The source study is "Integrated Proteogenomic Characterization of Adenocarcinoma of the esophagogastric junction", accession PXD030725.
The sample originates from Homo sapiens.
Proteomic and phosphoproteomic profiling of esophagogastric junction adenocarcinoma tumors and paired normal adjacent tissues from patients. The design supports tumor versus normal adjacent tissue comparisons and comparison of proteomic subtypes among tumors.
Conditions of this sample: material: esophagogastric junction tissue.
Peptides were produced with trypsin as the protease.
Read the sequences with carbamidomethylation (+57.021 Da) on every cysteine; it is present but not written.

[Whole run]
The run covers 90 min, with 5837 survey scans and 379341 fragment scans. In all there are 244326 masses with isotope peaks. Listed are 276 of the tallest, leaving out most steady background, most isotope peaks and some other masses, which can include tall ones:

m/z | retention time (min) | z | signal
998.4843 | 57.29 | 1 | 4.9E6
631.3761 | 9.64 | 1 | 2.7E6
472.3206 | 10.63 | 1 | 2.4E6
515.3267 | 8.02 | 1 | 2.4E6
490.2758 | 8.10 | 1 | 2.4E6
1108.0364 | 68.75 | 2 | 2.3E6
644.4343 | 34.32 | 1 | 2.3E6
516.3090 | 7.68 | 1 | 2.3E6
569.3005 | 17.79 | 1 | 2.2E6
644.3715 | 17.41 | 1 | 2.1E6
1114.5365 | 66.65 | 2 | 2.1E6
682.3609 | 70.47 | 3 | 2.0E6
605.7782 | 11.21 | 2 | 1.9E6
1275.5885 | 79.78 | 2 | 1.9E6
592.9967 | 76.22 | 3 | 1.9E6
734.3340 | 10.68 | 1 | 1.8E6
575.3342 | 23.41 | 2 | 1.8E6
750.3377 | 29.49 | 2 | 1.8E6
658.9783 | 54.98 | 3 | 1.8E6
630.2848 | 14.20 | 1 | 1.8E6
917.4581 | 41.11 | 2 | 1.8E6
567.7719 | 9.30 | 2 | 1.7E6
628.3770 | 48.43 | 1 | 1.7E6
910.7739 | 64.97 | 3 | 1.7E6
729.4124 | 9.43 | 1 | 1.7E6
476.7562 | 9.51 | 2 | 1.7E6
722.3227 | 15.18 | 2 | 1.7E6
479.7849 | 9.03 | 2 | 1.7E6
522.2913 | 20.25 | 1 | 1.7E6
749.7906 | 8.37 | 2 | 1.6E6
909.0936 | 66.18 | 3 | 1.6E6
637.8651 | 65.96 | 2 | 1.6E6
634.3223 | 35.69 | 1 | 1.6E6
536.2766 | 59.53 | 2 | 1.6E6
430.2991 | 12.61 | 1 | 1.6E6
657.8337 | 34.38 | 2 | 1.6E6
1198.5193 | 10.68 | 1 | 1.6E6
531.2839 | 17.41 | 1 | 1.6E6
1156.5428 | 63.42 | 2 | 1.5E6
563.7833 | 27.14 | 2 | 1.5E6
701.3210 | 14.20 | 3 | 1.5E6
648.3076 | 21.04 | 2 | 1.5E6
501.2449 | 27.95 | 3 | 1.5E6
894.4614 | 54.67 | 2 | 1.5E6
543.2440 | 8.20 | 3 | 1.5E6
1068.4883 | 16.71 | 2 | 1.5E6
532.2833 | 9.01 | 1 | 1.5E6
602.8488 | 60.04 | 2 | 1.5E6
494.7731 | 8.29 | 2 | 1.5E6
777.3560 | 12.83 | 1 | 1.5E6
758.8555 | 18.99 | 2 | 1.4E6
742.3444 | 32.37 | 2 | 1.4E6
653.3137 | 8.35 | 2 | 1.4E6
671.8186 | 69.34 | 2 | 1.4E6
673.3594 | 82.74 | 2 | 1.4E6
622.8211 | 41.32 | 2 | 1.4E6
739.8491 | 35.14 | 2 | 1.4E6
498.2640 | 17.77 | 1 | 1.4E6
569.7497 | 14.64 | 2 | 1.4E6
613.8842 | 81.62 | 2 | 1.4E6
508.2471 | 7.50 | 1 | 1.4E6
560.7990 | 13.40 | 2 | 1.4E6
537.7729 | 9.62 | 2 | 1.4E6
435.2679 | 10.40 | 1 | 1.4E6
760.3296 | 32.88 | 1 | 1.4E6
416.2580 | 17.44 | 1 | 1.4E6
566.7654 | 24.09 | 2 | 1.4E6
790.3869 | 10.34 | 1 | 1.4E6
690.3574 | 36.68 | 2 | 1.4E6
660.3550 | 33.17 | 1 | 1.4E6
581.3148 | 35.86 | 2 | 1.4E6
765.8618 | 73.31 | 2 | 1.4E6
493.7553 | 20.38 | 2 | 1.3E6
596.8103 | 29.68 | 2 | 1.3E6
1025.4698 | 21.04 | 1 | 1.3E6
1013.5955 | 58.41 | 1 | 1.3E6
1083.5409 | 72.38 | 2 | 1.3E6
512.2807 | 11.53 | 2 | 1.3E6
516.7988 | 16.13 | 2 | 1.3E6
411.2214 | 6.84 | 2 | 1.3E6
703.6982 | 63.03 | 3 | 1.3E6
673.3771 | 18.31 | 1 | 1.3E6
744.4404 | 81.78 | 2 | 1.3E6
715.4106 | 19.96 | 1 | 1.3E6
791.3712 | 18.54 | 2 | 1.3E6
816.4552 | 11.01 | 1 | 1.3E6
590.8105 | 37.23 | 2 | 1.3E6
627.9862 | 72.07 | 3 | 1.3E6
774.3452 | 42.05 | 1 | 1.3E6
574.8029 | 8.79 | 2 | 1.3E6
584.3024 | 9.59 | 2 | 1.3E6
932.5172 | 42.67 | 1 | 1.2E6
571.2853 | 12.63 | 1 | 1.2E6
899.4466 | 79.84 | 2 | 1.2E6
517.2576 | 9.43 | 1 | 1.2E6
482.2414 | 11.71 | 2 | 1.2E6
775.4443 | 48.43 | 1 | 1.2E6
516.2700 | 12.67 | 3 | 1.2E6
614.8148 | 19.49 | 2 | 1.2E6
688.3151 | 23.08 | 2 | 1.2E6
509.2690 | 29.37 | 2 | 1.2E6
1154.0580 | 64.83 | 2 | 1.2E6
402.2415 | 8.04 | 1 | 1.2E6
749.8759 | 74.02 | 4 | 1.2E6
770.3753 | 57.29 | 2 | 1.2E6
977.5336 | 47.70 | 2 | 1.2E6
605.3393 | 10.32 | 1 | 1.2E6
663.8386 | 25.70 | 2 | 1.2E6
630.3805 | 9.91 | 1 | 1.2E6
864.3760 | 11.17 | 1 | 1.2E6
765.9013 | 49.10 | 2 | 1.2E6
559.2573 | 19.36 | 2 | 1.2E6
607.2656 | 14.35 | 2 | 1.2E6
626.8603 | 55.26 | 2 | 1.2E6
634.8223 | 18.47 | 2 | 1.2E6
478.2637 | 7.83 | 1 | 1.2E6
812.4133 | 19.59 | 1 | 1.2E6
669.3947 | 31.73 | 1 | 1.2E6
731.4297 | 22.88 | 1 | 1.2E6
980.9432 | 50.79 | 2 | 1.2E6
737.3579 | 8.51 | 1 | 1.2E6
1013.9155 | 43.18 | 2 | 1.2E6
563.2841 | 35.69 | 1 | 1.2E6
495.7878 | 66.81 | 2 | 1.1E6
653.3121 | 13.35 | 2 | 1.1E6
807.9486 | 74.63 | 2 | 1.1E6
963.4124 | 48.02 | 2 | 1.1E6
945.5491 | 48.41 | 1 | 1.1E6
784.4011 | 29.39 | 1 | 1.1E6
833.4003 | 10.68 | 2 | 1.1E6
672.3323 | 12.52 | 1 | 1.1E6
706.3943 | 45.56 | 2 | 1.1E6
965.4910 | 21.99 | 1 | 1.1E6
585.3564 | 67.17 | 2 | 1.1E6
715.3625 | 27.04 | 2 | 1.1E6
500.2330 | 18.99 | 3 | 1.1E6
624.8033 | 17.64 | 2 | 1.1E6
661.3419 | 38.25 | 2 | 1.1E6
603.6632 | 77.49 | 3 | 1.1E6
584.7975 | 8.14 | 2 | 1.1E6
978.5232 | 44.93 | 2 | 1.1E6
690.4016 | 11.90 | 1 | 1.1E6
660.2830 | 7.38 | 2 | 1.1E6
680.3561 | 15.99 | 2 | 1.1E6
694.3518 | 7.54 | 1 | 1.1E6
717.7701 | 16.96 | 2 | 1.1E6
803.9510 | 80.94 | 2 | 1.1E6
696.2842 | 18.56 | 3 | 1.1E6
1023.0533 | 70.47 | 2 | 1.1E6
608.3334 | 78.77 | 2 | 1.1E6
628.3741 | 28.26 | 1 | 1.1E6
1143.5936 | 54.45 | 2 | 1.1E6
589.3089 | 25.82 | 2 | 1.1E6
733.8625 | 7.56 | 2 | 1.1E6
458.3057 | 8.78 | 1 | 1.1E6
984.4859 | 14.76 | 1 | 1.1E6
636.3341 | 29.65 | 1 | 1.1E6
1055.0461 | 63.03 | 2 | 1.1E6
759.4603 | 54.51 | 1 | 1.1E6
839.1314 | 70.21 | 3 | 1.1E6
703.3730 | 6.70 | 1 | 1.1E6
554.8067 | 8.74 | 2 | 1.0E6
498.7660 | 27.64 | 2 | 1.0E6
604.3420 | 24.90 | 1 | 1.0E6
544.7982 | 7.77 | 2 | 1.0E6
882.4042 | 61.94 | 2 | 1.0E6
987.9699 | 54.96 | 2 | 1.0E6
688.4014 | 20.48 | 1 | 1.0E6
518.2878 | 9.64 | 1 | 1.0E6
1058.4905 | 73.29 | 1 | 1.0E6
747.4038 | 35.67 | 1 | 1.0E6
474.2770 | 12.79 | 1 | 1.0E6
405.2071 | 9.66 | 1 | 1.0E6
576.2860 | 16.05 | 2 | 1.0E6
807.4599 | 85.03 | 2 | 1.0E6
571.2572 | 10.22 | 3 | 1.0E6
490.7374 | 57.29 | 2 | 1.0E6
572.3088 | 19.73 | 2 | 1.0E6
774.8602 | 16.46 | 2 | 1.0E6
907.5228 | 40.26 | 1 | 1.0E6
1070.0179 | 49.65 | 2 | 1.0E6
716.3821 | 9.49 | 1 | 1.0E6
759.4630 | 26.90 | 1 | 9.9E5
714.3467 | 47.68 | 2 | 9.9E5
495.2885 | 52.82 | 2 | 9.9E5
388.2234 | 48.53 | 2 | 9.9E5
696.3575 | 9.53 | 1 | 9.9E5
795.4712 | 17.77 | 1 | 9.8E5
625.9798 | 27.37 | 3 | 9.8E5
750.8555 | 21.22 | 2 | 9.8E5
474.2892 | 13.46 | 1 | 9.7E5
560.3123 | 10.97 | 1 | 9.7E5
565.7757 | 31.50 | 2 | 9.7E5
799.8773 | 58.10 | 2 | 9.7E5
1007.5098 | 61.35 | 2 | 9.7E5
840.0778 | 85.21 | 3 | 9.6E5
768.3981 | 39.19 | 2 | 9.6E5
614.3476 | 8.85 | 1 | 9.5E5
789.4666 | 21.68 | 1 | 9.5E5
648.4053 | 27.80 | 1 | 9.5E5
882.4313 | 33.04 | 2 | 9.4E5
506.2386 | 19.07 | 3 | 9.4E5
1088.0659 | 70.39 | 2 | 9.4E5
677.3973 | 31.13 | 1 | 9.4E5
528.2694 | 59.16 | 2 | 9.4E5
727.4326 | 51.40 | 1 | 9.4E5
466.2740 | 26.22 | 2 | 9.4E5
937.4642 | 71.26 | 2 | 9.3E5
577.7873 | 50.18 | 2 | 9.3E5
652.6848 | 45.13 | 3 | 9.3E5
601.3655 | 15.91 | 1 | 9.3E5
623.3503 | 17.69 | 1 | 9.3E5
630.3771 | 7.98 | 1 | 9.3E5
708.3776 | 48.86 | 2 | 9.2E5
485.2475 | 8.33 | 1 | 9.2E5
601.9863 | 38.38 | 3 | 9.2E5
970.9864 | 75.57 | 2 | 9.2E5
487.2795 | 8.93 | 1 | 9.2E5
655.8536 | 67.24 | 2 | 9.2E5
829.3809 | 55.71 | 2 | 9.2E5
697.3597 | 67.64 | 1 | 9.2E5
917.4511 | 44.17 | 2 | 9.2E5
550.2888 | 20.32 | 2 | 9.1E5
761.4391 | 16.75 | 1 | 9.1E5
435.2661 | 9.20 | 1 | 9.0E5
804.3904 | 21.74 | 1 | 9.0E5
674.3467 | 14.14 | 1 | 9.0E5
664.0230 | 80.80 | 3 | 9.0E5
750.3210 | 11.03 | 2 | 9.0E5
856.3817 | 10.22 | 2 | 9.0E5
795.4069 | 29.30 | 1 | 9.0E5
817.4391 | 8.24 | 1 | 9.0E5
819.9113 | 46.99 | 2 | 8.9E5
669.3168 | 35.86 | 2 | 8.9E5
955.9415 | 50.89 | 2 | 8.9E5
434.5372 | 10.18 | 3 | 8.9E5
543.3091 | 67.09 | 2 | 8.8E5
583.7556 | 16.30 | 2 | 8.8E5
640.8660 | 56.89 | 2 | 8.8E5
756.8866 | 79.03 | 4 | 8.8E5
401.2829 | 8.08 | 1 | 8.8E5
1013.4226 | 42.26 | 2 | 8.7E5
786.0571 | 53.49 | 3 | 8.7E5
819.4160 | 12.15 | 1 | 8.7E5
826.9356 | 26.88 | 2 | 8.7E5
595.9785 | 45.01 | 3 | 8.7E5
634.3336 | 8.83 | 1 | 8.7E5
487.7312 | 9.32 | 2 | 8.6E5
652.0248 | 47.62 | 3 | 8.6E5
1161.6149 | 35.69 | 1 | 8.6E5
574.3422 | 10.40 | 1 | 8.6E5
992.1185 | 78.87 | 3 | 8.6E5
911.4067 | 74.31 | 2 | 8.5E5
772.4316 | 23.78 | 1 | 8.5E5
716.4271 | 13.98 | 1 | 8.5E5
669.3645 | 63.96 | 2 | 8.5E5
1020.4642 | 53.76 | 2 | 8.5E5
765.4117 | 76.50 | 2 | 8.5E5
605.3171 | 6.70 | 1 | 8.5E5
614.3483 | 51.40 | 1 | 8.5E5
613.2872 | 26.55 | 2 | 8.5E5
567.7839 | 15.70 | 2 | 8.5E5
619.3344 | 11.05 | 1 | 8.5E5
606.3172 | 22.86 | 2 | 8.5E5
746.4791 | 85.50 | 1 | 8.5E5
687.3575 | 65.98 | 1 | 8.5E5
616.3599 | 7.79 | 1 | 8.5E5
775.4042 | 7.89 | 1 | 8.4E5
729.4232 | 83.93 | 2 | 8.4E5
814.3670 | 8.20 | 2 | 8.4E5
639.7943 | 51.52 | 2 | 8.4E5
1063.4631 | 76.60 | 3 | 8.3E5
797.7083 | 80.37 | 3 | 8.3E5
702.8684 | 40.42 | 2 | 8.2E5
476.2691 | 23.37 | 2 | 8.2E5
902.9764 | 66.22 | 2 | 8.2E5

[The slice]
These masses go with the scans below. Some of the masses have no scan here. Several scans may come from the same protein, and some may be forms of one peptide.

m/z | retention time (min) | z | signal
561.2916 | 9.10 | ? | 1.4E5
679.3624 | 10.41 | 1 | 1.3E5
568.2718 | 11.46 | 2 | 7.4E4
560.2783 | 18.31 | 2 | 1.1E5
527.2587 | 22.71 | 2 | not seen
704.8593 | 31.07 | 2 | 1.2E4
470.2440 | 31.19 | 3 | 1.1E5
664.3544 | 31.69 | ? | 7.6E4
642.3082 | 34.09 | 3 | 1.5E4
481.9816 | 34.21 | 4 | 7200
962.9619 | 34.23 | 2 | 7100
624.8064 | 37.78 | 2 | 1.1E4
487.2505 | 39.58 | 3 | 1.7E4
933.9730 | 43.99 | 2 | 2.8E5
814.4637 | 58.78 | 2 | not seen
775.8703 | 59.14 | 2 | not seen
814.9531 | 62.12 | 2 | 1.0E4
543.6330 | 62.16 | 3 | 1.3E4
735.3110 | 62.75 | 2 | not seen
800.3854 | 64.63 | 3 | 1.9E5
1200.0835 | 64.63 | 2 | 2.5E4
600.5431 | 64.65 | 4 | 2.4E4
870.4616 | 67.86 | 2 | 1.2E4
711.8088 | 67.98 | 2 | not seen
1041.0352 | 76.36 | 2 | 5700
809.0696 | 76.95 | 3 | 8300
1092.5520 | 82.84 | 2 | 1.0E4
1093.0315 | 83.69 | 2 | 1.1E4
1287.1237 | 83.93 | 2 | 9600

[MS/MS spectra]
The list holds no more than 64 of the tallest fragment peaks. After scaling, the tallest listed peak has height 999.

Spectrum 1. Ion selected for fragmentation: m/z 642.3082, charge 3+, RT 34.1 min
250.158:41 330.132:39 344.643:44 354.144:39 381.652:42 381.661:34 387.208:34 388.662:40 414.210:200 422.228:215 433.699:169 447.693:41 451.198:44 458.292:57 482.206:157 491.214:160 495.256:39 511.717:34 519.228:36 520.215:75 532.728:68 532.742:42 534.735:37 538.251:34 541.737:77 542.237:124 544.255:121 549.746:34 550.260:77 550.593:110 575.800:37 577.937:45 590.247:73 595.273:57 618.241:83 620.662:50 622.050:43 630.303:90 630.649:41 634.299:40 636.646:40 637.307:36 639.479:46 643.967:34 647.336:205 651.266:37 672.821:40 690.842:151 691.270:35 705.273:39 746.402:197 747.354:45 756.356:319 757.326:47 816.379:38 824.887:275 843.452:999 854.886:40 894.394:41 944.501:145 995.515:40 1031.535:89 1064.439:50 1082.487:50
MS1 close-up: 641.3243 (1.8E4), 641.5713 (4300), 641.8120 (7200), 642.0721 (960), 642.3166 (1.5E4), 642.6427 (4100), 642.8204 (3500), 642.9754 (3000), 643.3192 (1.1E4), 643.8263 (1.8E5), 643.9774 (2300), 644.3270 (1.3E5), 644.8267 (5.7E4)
Putative IDs:
* YLHMPDHSTPVEETLR: 0.99
Fragment annotation:
414.21,b3+
422.23,y7++
447.69,b7++
482.21,b8-H2O++
491.21,b8++
532.73,b9-H2O++
541.74,b9++
550.26,y14+++
550.59,y14+++ 13C
575.80,y10-H2O++
630.30,y5-NH3+
636.65,p-NH3+++
647.34,y5+
690.84,y12++
746.40,y6+
747.35,y13-H2O++
756.36,y13++
757.33,b6+
816.38,y14-NH3++
824.89,y14++
843.45,y7+
894.39,b7+
944.50,y8+
1031.54,y9+
1082.49,b9+

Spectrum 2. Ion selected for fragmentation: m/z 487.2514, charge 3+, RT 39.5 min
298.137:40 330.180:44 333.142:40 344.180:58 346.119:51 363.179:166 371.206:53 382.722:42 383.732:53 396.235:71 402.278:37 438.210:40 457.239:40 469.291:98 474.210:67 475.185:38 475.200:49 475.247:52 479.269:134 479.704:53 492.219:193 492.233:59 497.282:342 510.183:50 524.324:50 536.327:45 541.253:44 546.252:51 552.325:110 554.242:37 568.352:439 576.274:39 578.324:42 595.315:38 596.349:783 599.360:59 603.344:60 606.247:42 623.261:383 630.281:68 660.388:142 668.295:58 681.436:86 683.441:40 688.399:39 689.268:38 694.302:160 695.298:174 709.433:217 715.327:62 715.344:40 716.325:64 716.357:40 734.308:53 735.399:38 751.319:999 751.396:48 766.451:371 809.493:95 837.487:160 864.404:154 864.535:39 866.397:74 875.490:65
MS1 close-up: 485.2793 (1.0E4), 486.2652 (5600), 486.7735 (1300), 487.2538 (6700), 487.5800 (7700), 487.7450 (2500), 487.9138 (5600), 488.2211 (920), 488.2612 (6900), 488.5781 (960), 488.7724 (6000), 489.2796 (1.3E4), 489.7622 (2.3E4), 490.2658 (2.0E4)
Putative IDs:
* ARPATVLGAMEMGR: 0.99
Fragment annotation:
363.18,y3+
383.73,b8++
396.24,b4+
474.21,y4-H2O+
475.20,y4-NH3+
479.27,b5-H2O+
492.22,y4+
497.28,b5+
568.35,a6+
596.35,b6+
623.26,y5+
681.44,a7+
694.30,y6+
709.43,b7+
751.32,y7+
766.45,b8+
809.49,a9+
837.49,b9+
864.40,y8+

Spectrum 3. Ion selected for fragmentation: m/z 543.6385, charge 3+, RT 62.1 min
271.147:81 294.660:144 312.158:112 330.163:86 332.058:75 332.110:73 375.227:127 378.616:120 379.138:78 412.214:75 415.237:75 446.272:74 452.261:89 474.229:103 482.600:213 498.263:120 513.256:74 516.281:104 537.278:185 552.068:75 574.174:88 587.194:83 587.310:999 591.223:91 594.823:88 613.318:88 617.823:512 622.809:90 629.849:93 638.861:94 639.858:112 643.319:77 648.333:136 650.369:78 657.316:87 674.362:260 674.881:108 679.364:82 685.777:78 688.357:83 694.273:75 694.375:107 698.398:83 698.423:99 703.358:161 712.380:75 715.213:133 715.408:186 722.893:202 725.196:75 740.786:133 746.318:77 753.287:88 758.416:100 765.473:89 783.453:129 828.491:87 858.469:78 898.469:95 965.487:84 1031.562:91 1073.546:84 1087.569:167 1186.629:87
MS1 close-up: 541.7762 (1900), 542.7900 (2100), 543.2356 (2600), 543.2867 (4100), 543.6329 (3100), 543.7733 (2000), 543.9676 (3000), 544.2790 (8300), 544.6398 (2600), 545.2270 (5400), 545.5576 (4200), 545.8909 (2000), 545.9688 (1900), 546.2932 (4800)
Putative IDs:
* AIPLFGN[Deamidated]SLKPDSLR: 0.95
Fragment annotation:
587.31,y5+
617.82,y11++
674.36,y12++
715.41,y6+
722.89,y13++
828.49,y7+
1087.57,y10+

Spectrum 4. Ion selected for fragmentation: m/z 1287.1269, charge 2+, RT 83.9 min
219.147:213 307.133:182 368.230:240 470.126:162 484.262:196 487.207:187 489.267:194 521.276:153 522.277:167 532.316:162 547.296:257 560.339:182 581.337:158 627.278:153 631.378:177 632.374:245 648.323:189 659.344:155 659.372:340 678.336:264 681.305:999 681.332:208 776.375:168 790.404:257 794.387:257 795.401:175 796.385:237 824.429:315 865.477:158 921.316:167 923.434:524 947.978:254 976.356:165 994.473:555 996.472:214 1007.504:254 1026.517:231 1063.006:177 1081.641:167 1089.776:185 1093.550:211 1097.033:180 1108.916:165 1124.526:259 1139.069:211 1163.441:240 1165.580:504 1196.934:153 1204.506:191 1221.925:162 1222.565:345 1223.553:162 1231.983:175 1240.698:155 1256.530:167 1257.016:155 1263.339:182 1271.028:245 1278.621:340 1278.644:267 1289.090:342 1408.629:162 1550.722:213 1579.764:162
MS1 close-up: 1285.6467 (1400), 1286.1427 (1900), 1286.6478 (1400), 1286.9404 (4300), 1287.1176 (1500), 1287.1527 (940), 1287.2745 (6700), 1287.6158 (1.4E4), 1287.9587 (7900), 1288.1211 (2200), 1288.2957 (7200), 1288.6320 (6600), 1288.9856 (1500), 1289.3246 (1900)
Putative IDs:
* FVELGLSNYAAWEVAEICTLCK: 0.99
Fragment annotation:
219.15,a2+
489.27,b4+
521.28,y4+
631.38,a6+
659.37,b6+
681.31,y5+
776.38,y6-H2O+
794.39,y6+
923.43,y7+
994.47,y8+
1093.55,y9+
1165.58,b11+
1222.57,y10+
1278.62,p-NH3++
1408.63,y11+
1550.72,y13+
1579.76,b14+

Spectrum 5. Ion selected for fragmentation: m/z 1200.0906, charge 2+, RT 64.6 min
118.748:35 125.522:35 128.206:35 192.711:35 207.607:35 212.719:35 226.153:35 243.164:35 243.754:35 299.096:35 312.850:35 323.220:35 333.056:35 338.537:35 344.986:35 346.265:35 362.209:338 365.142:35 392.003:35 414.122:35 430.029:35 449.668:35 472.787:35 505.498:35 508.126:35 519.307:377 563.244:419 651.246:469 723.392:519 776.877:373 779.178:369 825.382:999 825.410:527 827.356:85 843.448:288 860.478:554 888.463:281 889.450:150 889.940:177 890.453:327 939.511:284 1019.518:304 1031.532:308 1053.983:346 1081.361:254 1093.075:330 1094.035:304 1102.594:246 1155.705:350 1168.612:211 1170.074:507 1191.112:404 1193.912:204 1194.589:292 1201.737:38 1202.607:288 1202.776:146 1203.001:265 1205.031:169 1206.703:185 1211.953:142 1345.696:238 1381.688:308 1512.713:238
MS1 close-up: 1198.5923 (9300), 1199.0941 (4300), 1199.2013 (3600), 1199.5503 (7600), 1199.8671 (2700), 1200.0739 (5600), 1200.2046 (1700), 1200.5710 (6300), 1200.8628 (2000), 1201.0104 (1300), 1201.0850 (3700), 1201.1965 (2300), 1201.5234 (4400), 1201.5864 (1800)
Relative to scan 1, the neutral mass is about 474.26 Da heavier. Recurring here: scan 1's y7+ and y9+. Shifted by that mass: scan 1's b3+ to 888.46 (b7+ here).
Putative IDs:
* VDLFYLHMPDHSTPVEETLR: 0.90
Fragment annotation:
843.45,y7+
888.46,b7+
1019.52,b8+
1031.53,y9+
1168.61,y10+

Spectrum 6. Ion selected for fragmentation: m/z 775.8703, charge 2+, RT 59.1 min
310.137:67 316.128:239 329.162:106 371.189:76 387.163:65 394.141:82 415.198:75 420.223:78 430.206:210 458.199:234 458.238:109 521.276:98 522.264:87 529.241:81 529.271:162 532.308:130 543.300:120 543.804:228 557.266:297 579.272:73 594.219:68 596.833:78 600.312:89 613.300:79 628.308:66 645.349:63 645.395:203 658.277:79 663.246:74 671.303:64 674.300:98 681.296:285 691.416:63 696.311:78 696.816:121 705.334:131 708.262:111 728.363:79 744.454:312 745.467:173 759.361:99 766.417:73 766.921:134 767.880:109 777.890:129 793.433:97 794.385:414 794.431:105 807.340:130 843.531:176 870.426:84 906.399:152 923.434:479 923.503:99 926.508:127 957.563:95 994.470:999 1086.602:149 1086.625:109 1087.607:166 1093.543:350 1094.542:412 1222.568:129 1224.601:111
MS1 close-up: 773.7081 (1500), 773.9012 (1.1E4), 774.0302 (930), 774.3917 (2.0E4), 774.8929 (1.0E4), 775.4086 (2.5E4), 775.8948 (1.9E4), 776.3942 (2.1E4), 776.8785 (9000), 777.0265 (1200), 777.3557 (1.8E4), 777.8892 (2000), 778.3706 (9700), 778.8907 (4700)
Relative to scan 4, this peptide measures about 1022.51 Da lighter. Shared peaks include that scan's y4+, y5+, y6+, y7+, y8+, y9+ and y10+.
Putative IDs:
* AAWEVAEICTLCK: 0.99
Fragment annotation:
329.16,b3+
387.16,AWE internal
415.20,WEV internal
420.22,y3+
430.21,a4+
458.20,b4+
521.28,y4+
529.27,a5+
557.27,b5+
600.31,a6+
628.31,b6+
681.30,y5+
696.31,y11-NH3++
696.82,y11-NH3++ 13C
794.39,y6+
870.43,b8+
906.40,y7-NH3+
923.43,y7+
994.47,y8+
1093.54,y9+
1094.54,y9+ 13C
1222.57,y10+

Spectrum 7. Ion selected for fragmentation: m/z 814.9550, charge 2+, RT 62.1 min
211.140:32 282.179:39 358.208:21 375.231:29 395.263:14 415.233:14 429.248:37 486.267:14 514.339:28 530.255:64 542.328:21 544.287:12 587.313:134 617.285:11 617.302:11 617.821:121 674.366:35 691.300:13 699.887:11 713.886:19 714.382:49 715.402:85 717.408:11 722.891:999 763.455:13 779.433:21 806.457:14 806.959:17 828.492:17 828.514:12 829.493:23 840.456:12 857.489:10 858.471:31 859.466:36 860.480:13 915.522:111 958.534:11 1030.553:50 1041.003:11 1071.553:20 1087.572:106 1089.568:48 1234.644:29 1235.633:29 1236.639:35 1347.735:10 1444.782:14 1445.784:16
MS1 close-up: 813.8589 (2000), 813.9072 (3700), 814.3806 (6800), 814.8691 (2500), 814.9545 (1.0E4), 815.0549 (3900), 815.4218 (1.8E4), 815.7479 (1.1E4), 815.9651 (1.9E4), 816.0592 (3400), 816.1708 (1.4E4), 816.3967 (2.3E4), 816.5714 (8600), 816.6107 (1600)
The same neutral mass as scan 3, in a different charge state and at about the same time. The peaks in common include that scan's y5+, y6+, y7+, y10+, y11++, y12++ and y13++.
Putative IDs:
* AIPLFGN[Deamidated]SLKPDSLR: 0.99
Fragment annotation:
282.18,b3+
358.21,y3-NH3+
375.23,y3+
395.26,b4+
415.23,PLFG internal
514.34,a5+
542.33,b5+
544.29,y10++
587.31,y5+
617.82,y11++
674.37,y12++
713.89,y13-H2O++
714.38,b7+
715.40,y6+
722.89,y13++
779.43,y14++
828.49,y7+
915.52,y8+
1030.55,y9+
1087.57,y10+
1234.64,y11+
1236.64,b12-H2O+
1347.74,y12+
1444.78,y13+
1445.78,y13+ 13C

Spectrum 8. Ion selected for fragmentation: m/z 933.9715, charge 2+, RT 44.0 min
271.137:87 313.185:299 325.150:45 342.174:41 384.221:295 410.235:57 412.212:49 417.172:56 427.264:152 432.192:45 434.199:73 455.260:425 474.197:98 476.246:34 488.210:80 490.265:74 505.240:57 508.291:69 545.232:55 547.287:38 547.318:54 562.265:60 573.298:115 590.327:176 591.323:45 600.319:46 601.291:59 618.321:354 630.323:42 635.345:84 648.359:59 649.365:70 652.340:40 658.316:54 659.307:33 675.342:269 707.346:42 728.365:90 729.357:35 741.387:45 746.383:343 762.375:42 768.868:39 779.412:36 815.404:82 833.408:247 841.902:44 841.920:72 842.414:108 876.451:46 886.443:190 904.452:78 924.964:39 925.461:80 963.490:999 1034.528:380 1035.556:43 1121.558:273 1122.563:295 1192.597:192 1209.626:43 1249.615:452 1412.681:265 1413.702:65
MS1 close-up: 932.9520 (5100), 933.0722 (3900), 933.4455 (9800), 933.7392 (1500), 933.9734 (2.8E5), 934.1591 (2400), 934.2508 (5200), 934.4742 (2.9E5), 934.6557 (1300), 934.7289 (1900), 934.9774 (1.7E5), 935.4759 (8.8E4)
Putative IDs:
* ALQAAYGASAPSMTSATLR: 0.99
Fragment annotation:
271.14,QAA internal
313.19,b3+
384.22,b4+
427.26,a5+
434.20,QAAY internal
455.26,b5+
547.32,y5+
590.33,a6+
600.32,b6-H2O+
601.29,b6-NH3+
618.32,b6+
648.36,y6+
658.32,b7-NH3+
675.34,b7+
728.37,b8-H2O+
729.36,b8-NH3+
746.38,b8+
762.38,y7-NH3+
768.87,y16-H2O++
779.41,y7+
815.40,b9-H2O+
833.41,b9+
841.92,y17++
842.41,y17++ 13C
876.45,a10+
886.44,b10-H2O+
904.45,b10+
924.96,p-H2O++
925.46,p-NH3++
963.49,y9+
1034.53,y10+
1121.56,y11+
1122.56,y11+ 13C
1192.60,y12+
1249.62,y13+
1412.68,y14+

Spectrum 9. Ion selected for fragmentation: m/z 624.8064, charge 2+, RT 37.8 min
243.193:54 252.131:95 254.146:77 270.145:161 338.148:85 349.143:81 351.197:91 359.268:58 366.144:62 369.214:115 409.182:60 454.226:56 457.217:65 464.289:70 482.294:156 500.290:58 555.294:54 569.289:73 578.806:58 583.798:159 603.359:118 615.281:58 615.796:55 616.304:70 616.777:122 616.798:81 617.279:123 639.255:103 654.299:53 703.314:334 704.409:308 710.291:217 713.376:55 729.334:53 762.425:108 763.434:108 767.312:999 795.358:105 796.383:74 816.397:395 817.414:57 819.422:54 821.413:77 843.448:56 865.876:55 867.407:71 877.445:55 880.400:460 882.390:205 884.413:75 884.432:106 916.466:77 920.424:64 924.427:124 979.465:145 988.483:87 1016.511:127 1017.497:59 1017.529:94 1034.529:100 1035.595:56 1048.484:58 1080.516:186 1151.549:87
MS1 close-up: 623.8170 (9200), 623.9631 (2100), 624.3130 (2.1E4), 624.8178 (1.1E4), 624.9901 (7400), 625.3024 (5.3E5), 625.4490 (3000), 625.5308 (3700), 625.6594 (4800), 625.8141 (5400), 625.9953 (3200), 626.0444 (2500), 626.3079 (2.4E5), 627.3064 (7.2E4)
Putative IDs:
* PATVLGAMEM[Oxidation]GR: 0.60
* PATVLGAM[Oxidation]EMGR: 0.40
Fragment annotation (top candidate):
252.13,b3-H2O+
270.15,b3+
351.20,b4-H2O+
369.21,b4+
464.29,b5-H2O+
482.29,b5+
615.80,p-H2O++
639.26,y5+
703.31,y7-CH4SO+
710.29,y6+
767.31,y7+
816.40,y8-CH4SO+
880.40,y8+
979.47,y9+
1016.51,y10-CH4SO+
1080.52,y10+
1151.55,y11+

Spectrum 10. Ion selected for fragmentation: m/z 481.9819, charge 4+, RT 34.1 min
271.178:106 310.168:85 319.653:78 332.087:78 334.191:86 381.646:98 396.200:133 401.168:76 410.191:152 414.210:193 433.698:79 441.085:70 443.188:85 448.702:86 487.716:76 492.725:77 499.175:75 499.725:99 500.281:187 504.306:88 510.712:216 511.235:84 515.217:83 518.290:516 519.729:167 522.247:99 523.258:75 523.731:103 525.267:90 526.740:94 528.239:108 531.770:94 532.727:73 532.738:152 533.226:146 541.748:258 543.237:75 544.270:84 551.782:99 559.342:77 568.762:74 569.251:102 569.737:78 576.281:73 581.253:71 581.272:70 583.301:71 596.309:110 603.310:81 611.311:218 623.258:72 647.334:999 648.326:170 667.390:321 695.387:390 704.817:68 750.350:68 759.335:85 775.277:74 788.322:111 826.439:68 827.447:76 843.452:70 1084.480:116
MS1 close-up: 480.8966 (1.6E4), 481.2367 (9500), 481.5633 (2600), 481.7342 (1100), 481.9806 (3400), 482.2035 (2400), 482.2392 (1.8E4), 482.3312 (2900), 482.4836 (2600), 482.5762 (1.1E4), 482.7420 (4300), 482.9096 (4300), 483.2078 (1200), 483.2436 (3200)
The same neutral mass as scan 1, in a different charge state and at about the same time. Recurring here: scan 1's b3+, b9++, y5+ and y7+.
Putative IDs:
* YLHMPDHSTPVEETLR: 0.85
* none of these: 0.15
Fragment annotation:
271.18,y2-NH3+
396.20,b3-H2O+
414.21,b3+
500.28,y4-H2O+
518.29,y4+
532.74,b9-H2O++
541.75,b9++
576.28,y10-NH3++
581.25,b10-H2O++
647.33,y5+
826.44,y7-NH3+
843.45,y7+

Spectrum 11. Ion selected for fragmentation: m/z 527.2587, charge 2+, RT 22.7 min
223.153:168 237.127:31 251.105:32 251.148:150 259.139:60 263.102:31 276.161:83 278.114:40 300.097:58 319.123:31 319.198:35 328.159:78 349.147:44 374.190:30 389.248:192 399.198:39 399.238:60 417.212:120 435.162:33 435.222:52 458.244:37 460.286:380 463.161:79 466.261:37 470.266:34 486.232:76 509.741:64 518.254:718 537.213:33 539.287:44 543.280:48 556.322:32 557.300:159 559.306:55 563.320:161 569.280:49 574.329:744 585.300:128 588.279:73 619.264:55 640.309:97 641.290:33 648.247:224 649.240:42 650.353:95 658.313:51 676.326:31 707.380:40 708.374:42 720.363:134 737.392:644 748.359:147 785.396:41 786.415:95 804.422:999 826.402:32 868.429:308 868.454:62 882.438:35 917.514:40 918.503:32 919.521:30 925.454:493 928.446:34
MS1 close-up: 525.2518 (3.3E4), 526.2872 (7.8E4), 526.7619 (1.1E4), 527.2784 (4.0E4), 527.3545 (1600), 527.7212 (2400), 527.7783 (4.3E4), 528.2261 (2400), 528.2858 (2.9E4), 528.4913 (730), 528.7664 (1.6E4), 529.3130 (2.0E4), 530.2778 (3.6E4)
Putative IDs:
* QGMYNAITR: 0.99
Fragment annotation:
259.14,y2-NH3+
278.11,YN internal
300.10,b3-NH3+
349.15,YNA internal
389.25,y3+
460.29,y4+
463.16,b4-NH3+
518.25,p-H2O++
556.32,y5-H2O+
557.30,y5-NH3+
574.33,y5+
648.25,b6-NH3+
720.36,y6-NH3+
737.39,y6+
868.43,y7+
925.45,y8+

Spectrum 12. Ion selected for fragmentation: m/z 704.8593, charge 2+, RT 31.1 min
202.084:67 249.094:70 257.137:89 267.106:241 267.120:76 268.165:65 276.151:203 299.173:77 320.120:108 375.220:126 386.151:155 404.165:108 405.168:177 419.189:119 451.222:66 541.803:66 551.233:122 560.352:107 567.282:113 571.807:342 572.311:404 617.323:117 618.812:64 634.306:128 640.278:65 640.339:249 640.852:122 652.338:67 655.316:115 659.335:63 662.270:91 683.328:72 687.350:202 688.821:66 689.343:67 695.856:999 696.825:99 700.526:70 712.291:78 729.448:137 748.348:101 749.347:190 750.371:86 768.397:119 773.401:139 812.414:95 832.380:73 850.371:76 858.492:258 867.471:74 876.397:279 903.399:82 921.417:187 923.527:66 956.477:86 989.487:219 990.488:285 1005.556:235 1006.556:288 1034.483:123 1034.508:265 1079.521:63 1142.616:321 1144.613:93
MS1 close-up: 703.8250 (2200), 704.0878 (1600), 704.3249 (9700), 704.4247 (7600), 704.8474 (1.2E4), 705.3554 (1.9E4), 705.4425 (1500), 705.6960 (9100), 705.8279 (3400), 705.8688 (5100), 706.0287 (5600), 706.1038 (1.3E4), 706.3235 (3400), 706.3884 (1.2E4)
Putative IDs:
* EHHFEGIALVEK: 0.99
Fragment annotation:
249.09,b2-H2O+
267.11,b2+
276.15,y2+
375.22,y3+
386.15,b3-H2O+
404.17,b3+
551.23,b4+
567.28,b10++
571.81,y10++
572.31,y10++ 13C
640.34,y11++
662.27,b5-H2O+
695.86,p-H2O++
729.45,y7+
832.38,b7-H2O+
850.37,b7+
858.49,y8+
903.40,b8-H2O+
921.42,b8+
1005.56,y9+
1006.56,y9+ 13C
1034.51,b9+
1142.62,y10+

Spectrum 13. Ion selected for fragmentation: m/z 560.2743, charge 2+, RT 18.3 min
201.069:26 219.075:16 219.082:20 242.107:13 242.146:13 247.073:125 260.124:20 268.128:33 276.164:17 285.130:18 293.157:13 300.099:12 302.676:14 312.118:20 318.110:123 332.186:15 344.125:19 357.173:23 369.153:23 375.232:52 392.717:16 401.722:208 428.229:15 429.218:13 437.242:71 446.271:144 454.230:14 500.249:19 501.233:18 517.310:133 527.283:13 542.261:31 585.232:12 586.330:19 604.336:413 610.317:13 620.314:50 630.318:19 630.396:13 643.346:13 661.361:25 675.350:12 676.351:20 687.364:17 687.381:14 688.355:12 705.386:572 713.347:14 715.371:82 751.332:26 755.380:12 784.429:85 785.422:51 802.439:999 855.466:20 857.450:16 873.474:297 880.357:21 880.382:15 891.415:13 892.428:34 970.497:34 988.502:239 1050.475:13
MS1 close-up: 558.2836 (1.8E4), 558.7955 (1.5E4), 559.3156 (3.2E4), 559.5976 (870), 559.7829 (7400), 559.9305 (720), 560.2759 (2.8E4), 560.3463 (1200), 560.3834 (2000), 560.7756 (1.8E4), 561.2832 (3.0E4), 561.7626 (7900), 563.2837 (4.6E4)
Putative IDs:
* MDAPTSAAVTR: 0.99
Fragment annotation:
219.08,a2+
247.07,b2+
260.12,TSA internal
276.16,y2+
300.10,b3-H2O+
302.68,y6++
318.11,b3+
357.17,APTS internal
375.23,y3+
392.72,y8-H2O++
401.72,y8++
437.24,y9++
446.27,y4+
517.31,y5+
527.28,PTSAAV internal
585.23,b6-H2O+
586.33,y6-H2O+
604.34,y6+
687.38,y7-H2O+
688.36,y7-NH3+
705.39,y7+
784.43,y8-H2O+
785.42,y8-NH3+
802.44,y8+
855.47,y9-H2O+
873.47,y9+
970.50,y10-H2O+
988.50,y10+

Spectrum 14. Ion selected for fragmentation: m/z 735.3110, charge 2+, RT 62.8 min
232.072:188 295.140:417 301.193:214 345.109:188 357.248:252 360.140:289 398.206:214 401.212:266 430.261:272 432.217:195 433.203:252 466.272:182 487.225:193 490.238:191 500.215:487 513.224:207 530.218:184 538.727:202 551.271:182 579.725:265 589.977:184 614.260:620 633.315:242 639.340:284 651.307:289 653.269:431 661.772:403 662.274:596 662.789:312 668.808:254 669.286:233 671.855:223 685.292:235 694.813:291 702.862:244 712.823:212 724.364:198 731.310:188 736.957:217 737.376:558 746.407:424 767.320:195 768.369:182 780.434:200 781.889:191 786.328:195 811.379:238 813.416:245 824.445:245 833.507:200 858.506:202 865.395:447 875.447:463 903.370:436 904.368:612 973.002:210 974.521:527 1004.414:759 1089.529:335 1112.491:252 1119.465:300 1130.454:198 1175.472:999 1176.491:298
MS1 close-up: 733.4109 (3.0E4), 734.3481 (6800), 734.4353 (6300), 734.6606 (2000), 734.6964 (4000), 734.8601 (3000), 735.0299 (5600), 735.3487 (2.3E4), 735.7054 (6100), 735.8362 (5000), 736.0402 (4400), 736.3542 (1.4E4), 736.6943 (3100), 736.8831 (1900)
Putative IDs:
* FFGNTW[Dioxidation]AEM[Oxidation]YR: 0.90
Fragment annotation:
295.14,b2+
579.73,y9-NH3++
614.26,y4+
653.27,y10-NH3++
661.77,y10++
662.27,y10++ 13C
685.29,y5+
767.32,b6-H2O+
903.37,y6+
1004.41,y7+
1175.47,y9+

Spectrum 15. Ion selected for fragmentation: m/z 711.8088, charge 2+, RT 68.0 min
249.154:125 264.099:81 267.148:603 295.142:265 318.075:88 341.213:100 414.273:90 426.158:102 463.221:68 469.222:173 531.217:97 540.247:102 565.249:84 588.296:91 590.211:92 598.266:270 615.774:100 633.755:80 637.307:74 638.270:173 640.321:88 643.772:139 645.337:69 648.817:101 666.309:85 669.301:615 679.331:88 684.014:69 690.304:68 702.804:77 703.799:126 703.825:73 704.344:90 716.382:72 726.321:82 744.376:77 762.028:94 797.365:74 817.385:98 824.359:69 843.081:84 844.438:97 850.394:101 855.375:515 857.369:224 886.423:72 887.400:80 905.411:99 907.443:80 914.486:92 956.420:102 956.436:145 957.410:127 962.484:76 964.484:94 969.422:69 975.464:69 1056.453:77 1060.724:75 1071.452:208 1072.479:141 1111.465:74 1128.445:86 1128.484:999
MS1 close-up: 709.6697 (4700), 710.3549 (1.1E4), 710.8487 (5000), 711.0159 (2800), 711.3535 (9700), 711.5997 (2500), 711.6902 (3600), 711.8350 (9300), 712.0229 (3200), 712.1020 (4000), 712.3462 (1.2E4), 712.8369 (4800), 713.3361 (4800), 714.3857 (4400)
Relative to scan 14, the neutral mass is about 47.00 Da lighter. Recurring here: that scan's b2+. Shifted by that mass, divided by the ion's charge: that scan's y9+ to 1128.48, y10++ to 638.27.
Putative IDs:
* FFGN[Deamidated]TWAEMYR: 0.70
* none of these: 0.30
Fragment annotation:
267.15,a2+
295.14,b2+
469.22,y3+
598.27,y4+
638.27,y10++
669.30,y5+
702.80,p-H2O++
855.38,y6+
956.44,y7+
1071.45,y8+
1111.47,y9-NH3+
1128.48,y9+

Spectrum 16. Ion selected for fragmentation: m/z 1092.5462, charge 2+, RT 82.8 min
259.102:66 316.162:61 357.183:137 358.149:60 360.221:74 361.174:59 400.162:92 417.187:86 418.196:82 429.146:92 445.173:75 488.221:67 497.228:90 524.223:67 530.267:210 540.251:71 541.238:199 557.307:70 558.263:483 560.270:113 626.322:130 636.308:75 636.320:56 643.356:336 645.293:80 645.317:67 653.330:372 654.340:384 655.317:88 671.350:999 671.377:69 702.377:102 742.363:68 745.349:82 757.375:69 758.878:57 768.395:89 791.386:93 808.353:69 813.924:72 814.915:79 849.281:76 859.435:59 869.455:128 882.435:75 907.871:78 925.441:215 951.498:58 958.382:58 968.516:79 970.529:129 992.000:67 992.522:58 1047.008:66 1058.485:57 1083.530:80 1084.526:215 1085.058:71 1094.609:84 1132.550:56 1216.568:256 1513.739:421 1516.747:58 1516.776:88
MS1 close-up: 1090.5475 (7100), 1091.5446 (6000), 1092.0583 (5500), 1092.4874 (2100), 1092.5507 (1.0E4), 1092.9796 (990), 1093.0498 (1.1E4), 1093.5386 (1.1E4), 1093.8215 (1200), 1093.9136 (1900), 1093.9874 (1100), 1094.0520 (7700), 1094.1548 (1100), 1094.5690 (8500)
Putative IDs:
* SNGWILPTVYQGMYNAITR: 0.90
Fragment annotation:
259.10,b3+
358.15,NGW internal
417.19,a4+
445.17,b4+
530.27,a5+
540.25,b5-H2O+
541.24,b5-NH3+
557.31,y5-NH3+
558.26,b5+
643.36,a6+
653.33,b6-H2O+
671.35,b6+
757.38,y13++
768.40,b7+
813.92,y14++
869.46,b8+
925.44,y8+
951.50,b9-NH3+
968.52,b9+
992.00,y17++
1083.53,p-H2O++
1216.57,y10+
1513.74,y13+

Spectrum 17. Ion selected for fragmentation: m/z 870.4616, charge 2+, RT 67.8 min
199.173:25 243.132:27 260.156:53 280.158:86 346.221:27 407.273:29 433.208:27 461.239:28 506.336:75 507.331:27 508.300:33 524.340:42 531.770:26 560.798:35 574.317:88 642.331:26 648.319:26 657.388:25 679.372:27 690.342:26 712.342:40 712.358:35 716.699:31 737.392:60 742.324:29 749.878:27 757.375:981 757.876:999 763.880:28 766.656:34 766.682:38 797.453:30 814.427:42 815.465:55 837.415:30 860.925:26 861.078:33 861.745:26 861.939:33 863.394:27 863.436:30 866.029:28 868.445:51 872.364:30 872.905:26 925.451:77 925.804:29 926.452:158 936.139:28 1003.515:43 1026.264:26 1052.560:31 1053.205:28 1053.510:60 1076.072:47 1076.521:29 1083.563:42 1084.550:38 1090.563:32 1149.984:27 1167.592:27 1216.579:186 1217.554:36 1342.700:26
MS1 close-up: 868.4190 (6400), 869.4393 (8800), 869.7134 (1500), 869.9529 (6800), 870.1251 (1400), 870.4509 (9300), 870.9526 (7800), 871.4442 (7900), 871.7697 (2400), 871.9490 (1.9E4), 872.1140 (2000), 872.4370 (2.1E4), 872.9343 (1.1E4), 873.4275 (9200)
Relative to scan 16, the neutral mass is about 444.17 Da lighter. The peaks in common include scan 16's y8+, y10+ and y13++. Shifted by that mass: scan 16's b9+ to 524.34 (b5+ here).
Putative IDs:
* ILPTVYQGMYNAITR: 0.90
Fragment annotation:
461.24,PTVY internal
506.34,b5-H2O+
524.34,b5+
737.39,y6+
757.38,y13++
757.88,y13++ 13C
797.45,b7-H2O+
815.47,b7+
861.94,p-NH3++
868.45,y7+
925.45,y8+
1003.52,b9+
1053.51,y9+
1216.58,y10+

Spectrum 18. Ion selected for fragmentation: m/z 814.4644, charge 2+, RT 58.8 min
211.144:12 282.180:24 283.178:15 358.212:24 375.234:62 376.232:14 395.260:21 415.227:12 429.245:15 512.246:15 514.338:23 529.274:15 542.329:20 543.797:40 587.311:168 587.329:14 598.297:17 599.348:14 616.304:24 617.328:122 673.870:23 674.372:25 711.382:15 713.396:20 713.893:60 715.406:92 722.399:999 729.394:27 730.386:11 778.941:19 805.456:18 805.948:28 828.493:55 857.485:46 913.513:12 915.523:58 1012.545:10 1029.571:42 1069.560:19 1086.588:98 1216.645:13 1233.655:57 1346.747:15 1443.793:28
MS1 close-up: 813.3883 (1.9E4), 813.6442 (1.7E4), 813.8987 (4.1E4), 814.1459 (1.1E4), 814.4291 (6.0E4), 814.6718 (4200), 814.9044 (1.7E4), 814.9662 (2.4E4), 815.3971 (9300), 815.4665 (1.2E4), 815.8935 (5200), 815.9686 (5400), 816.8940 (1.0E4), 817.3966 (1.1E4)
Relative to scan 3, this peptide measures about 0.98 Da lighter. The peaks in common include scan 3's y5+, y6+ and y7+. Moved by the same mass, divided by the ion's charge: scan 3's y10+ to 1086.59, y11++ to 617.33, y12++ to 673.87, y13++ to 722.40.
Putative IDs:
* AIPLFGNSLKPDSLR: 0.99
Fragment annotation:
211.14,IP internal
282.18,b3+
358.21,y3-NH3+
375.23,y3+
395.26,b4+
514.34,a5+
529.27,PLFGN internal
542.33,b5+
543.80,y10++
587.31,y5+
599.35,b6+
616.30,PLFGNS internal
617.33,y11++
673.87,y12++
674.37,y12++ 13C
713.40,b7+
713.89,y13-NH3++
715.41,y6+
722.40,y13++
778.94,y14++
805.46,p-H2O++
805.95,p-NH3++
828.49,y7+
913.51,b9+
915.52,y8+
1012.55,y9-NH3+
1029.57,y9+
1069.56,y10-NH3+
1086.59,y10+
1233.66,y11+
1346.75,y12+
1443.79,y13+

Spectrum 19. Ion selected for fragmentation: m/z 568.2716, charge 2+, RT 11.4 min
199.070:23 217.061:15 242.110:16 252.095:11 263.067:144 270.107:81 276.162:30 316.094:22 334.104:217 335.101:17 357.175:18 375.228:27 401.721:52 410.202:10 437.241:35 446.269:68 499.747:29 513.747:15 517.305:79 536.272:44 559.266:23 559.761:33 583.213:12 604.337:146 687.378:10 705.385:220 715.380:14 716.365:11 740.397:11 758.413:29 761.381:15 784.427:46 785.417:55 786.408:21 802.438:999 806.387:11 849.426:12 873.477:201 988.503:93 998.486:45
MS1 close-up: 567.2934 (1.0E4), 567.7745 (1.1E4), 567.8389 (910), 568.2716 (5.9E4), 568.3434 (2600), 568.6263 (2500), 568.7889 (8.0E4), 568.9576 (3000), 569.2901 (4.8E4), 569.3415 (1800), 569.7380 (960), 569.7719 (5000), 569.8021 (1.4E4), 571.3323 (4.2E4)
Compared with scan 13, this peptide measures about 15.99 Da heavier. Recurring here: scan 13's y5+, y6+, y7+, y8+, y8++, y9+, y9++ and y10+. Shifted by that mass: scan 13's b2+ to 263.07, b3+ to 334.10.
Putative IDs:
* M[Oxidation]DAPTSAAVTR: 0.99
Fragment annotation:
199.07,b2-CH4SO+
263.07,b2+
270.11,b3-CH4SO+
276.16,y2+
316.09,b3-H2O+
334.10,b3+
357.18,APTS internal
375.23,y3+
401.72,y8++
437.24,y9++
446.27,y4+
517.31,y5+
536.27,p-CH4SO++
559.27,p-H2O++
559.76,p-NH3++
604.34,y6+
687.38,y7-H2O+
705.39,y7+
784.43,y8-H2O+
785.42,y8-NH3+
802.44,y8+
873.48,y9+
988.50,y10+

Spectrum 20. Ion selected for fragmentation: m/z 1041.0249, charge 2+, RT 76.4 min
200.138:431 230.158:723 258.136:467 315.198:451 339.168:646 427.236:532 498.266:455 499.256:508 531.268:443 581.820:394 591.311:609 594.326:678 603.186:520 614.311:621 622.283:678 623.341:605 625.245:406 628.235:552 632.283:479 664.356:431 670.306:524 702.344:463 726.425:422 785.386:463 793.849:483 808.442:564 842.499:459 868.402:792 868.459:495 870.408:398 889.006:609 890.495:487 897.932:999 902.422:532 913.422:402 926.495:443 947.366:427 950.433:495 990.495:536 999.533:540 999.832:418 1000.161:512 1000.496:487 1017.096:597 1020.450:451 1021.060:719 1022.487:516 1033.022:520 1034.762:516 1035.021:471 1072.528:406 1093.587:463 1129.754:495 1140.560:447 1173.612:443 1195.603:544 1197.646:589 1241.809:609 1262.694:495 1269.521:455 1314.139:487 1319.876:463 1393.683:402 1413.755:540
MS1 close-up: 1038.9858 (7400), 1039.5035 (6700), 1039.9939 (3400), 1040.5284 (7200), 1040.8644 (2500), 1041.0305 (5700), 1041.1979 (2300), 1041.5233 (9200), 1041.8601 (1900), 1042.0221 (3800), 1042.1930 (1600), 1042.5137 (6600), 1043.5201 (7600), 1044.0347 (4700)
Putative IDs: no peptide assigned

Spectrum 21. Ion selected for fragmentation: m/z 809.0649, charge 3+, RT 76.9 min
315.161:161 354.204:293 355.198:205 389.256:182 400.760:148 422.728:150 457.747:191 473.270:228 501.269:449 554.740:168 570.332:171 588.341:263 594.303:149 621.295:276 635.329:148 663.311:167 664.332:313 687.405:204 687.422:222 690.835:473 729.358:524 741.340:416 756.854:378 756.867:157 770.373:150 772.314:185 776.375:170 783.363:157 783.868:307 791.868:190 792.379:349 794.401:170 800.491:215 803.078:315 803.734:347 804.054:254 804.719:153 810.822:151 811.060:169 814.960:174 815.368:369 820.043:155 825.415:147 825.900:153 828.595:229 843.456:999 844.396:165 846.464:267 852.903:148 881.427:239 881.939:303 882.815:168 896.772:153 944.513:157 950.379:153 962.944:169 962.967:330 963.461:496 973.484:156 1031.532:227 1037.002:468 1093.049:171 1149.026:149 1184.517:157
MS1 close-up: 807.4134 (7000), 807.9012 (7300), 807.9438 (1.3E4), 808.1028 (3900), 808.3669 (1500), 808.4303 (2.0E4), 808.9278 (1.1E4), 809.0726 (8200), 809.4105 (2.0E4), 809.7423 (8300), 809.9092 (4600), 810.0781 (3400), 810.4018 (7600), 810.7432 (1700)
Relative to scan 1, the neutral mass is about 500.27 Da heavier. The peaks in common include that scan's y7+, y8+, y9+ and y12++. Shifted by that mass, divided by the ion's charge: scan 1's b8++ to 741.34 (b12++ here), b9++ to 791.87 (b13++ here).
Putative IDs:
* [Delta:H(2)C(2)]-VDLFYLHMPDHSTPVEETLR: 0.90
Fragment annotation:
315.16,y5-H2O++
354.20,b3+
389.26,y3+
457.75,b7++
501.27,b4+
664.33,b5+
690.84,y12++
741.34,b12++
791.87,b13++
803.08,p-H2O+++
843.46,y7+
881.43,y15++
944.51,y8+
962.97,y16++
963.46,y16++ 13C
1031.53,y9+
1093.05,y18++

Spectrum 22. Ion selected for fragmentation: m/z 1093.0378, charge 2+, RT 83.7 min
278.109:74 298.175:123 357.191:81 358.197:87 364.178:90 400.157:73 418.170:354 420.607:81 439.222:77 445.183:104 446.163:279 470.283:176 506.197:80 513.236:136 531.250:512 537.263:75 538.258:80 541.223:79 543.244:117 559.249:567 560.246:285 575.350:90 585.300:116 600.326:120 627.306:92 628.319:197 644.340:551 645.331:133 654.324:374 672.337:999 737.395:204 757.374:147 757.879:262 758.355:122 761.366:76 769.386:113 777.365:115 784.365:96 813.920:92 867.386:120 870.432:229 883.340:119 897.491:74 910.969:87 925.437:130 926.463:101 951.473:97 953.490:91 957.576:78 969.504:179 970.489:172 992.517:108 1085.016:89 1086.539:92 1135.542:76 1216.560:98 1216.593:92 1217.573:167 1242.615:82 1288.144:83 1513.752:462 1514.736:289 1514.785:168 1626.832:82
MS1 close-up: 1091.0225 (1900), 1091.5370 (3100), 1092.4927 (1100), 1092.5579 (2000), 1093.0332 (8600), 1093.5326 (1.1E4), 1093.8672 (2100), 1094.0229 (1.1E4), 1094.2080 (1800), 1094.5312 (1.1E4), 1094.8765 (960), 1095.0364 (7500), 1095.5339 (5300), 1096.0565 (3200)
Against scan 16, this peptide measures about 0.98 Da heavier. Shared peaks include scan 16's y10+, y13+, y13++ and y14++. Shifted by that mass: that scan's b4+ to 446.16, b5+ to 559.25, b6+ to 672.34, b7+ to 769.39, b8+ to 870.43.
Putative IDs:
* SN[Deamidated]GWILPTVYQGMYNAITR: 0.75
* none of these: 0.25
Fragment annotation:
298.18,PTV internal
357.19,GWI internal
418.17,a4+
446.16,b4+
559.25,b5+
644.34,a6+
654.32,b6-H2O+
672.34,b6+
737.40,y6+
757.37,y13++
757.88,y13++ 13C
769.39,b7+
813.92,y14++
870.43,b8+
969.50,b9+
1216.59,y10+
1242.62,b11-H2O+
1513.75,y13+
1626.83,y14+

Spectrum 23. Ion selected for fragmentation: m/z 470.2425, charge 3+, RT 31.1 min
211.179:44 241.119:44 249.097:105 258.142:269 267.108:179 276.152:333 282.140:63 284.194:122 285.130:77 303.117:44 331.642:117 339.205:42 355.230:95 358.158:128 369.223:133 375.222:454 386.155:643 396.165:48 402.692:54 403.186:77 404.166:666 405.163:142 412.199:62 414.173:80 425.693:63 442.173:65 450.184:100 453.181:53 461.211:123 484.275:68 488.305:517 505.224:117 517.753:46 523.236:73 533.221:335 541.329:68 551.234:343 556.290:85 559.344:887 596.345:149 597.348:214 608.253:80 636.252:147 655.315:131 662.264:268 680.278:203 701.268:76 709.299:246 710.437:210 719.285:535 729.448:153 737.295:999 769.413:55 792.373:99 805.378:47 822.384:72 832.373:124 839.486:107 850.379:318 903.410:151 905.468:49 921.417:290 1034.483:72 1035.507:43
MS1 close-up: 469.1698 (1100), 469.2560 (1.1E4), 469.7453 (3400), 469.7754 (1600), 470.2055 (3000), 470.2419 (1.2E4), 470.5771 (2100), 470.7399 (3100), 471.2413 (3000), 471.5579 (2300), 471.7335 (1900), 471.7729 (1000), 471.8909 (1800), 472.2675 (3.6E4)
Same neutral mass as scan 12, in a different charge state and at about the same time. Shared peaks include that scan's b2+, b3+, b4+, b7+, b8+, y2+, y3+ and y7+.
Putative IDs:
* EHHFEGIALVEK: 0.99
Fragment annotation:
249.10,b2-H2O+
258.14,y2-H2O+
267.11,b2+
276.15,y2+
284.19,ALV internal
355.23,GIAL internal
375.22,y3+
386.16,b3-H2O+
396.17,HFE-H2O internal
404.17,b3+
414.17,HFE internal
425.69,b7++
461.21,b8++
488.31,y4+
517.75,b9++
523.24,a4+
533.22,b4-H2O+
541.33,y5-H2O+
551.23,b4+
559.34,y5+
662.26,b5-H2O+
680.28,b5+
709.30,a6+
719.29,b6-H2O+
729.45,y7+
737.30,b6+
822.38,a7+
832.37,b7-H2O+
850.38,b7+
903.41,b8-H2O+
921.42,b8+

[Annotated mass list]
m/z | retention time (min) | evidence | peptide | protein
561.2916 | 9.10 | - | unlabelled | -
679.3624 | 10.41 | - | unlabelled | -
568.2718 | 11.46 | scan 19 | M[Oxidation]DAPTSAAVTR | AKR7A3 (or a close relative)
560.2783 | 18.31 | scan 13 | MDAPTSAAVTR | AKR7A3 (or a close relative)
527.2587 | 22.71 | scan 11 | QGMYNAITR | AKR7A3
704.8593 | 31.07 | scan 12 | EHHFEGIALVEK | AKR7A3 (or a close relative)
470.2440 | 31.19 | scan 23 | EHHFEGIALVEK | AKR7A3 (or a close relative)
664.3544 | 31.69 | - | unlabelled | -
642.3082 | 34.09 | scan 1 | YLHMPDHSTPVEETLR | AKR7A3
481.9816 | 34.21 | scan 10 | YLHMPDHSTPVEETLR | AKR7A3
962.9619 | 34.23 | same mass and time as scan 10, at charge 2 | YLHMPDHSTPVEETLR | AKR7A3
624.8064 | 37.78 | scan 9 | PATVLGAMEM[Oxidation]GR (site uncertain) | AKR7A3 (or a close relative)
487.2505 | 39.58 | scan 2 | ARPATVLGAMEMGR | AKR7A3 (or a close relative)
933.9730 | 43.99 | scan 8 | ALQAAYGASAPSMTSATLR | AKR7A3
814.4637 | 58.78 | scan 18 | AIPLFGNSLKPDSLR | AKR7A3
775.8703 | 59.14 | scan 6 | AAWEVAEICTLCK | AKR7A3 (or a close relative)
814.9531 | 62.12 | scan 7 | AIPLFGN[Deamidated]SLKPDSLR | AKR7A3
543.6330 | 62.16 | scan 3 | AIPLFGN[Deamidated]SLKPDSLR | AKR7A3
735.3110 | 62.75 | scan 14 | FFGNTW[Dioxidation]AEM[Oxidation]YR | AKR7A3
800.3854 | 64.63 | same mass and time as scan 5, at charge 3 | VDLFYLHMPDHSTPVEETLR | AKR7A3
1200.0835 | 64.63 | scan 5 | VDLFYLHMPDHSTPVEETLR | AKR7A3
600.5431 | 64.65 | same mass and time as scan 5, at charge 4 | VDLFYLHMPDHSTPVEETLR | AKR7A3
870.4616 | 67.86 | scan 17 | ILPTVYQGMYNAITR | AKR7A3
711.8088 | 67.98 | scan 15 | FFGN[Deamidated]TWAEMYR (uncertain) | AKR7A3, if the peptide is right
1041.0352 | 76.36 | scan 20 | unlabelled | -
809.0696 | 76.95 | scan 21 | [Delta:H(2)C(2)]-VDLFYLHMPDHSTPVEETLR | AKR7A3
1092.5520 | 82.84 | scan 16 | SNGWILPTVYQGMYNAITR | AKR7A3
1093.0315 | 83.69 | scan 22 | SN[Deamidated]GWILPTVYQGMYNAITR (uncertain) | AKR7A3, if the peptide is right
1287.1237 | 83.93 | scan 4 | FVELGLSNYAAWEVAEICTLCK | AKR7A3 (or a close relative)

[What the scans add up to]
- Scans 1, 2, 3, 4, 5, 6, 7, 8, 9, 10, 11, 12, 13, 14, 16, 17, 18, 19, 21 and 23: 14 peptides of Aldo-keto reductase family 7 member A3 (AKR7A3, O95154). These scans cover residues 8-21, 23-33, 78-92, 107-126, 137-177, 223-233 and 239-269 of its 331 residues. 6 of the peptides could also come from a close relative. Scans 15 and 22 may belong here too.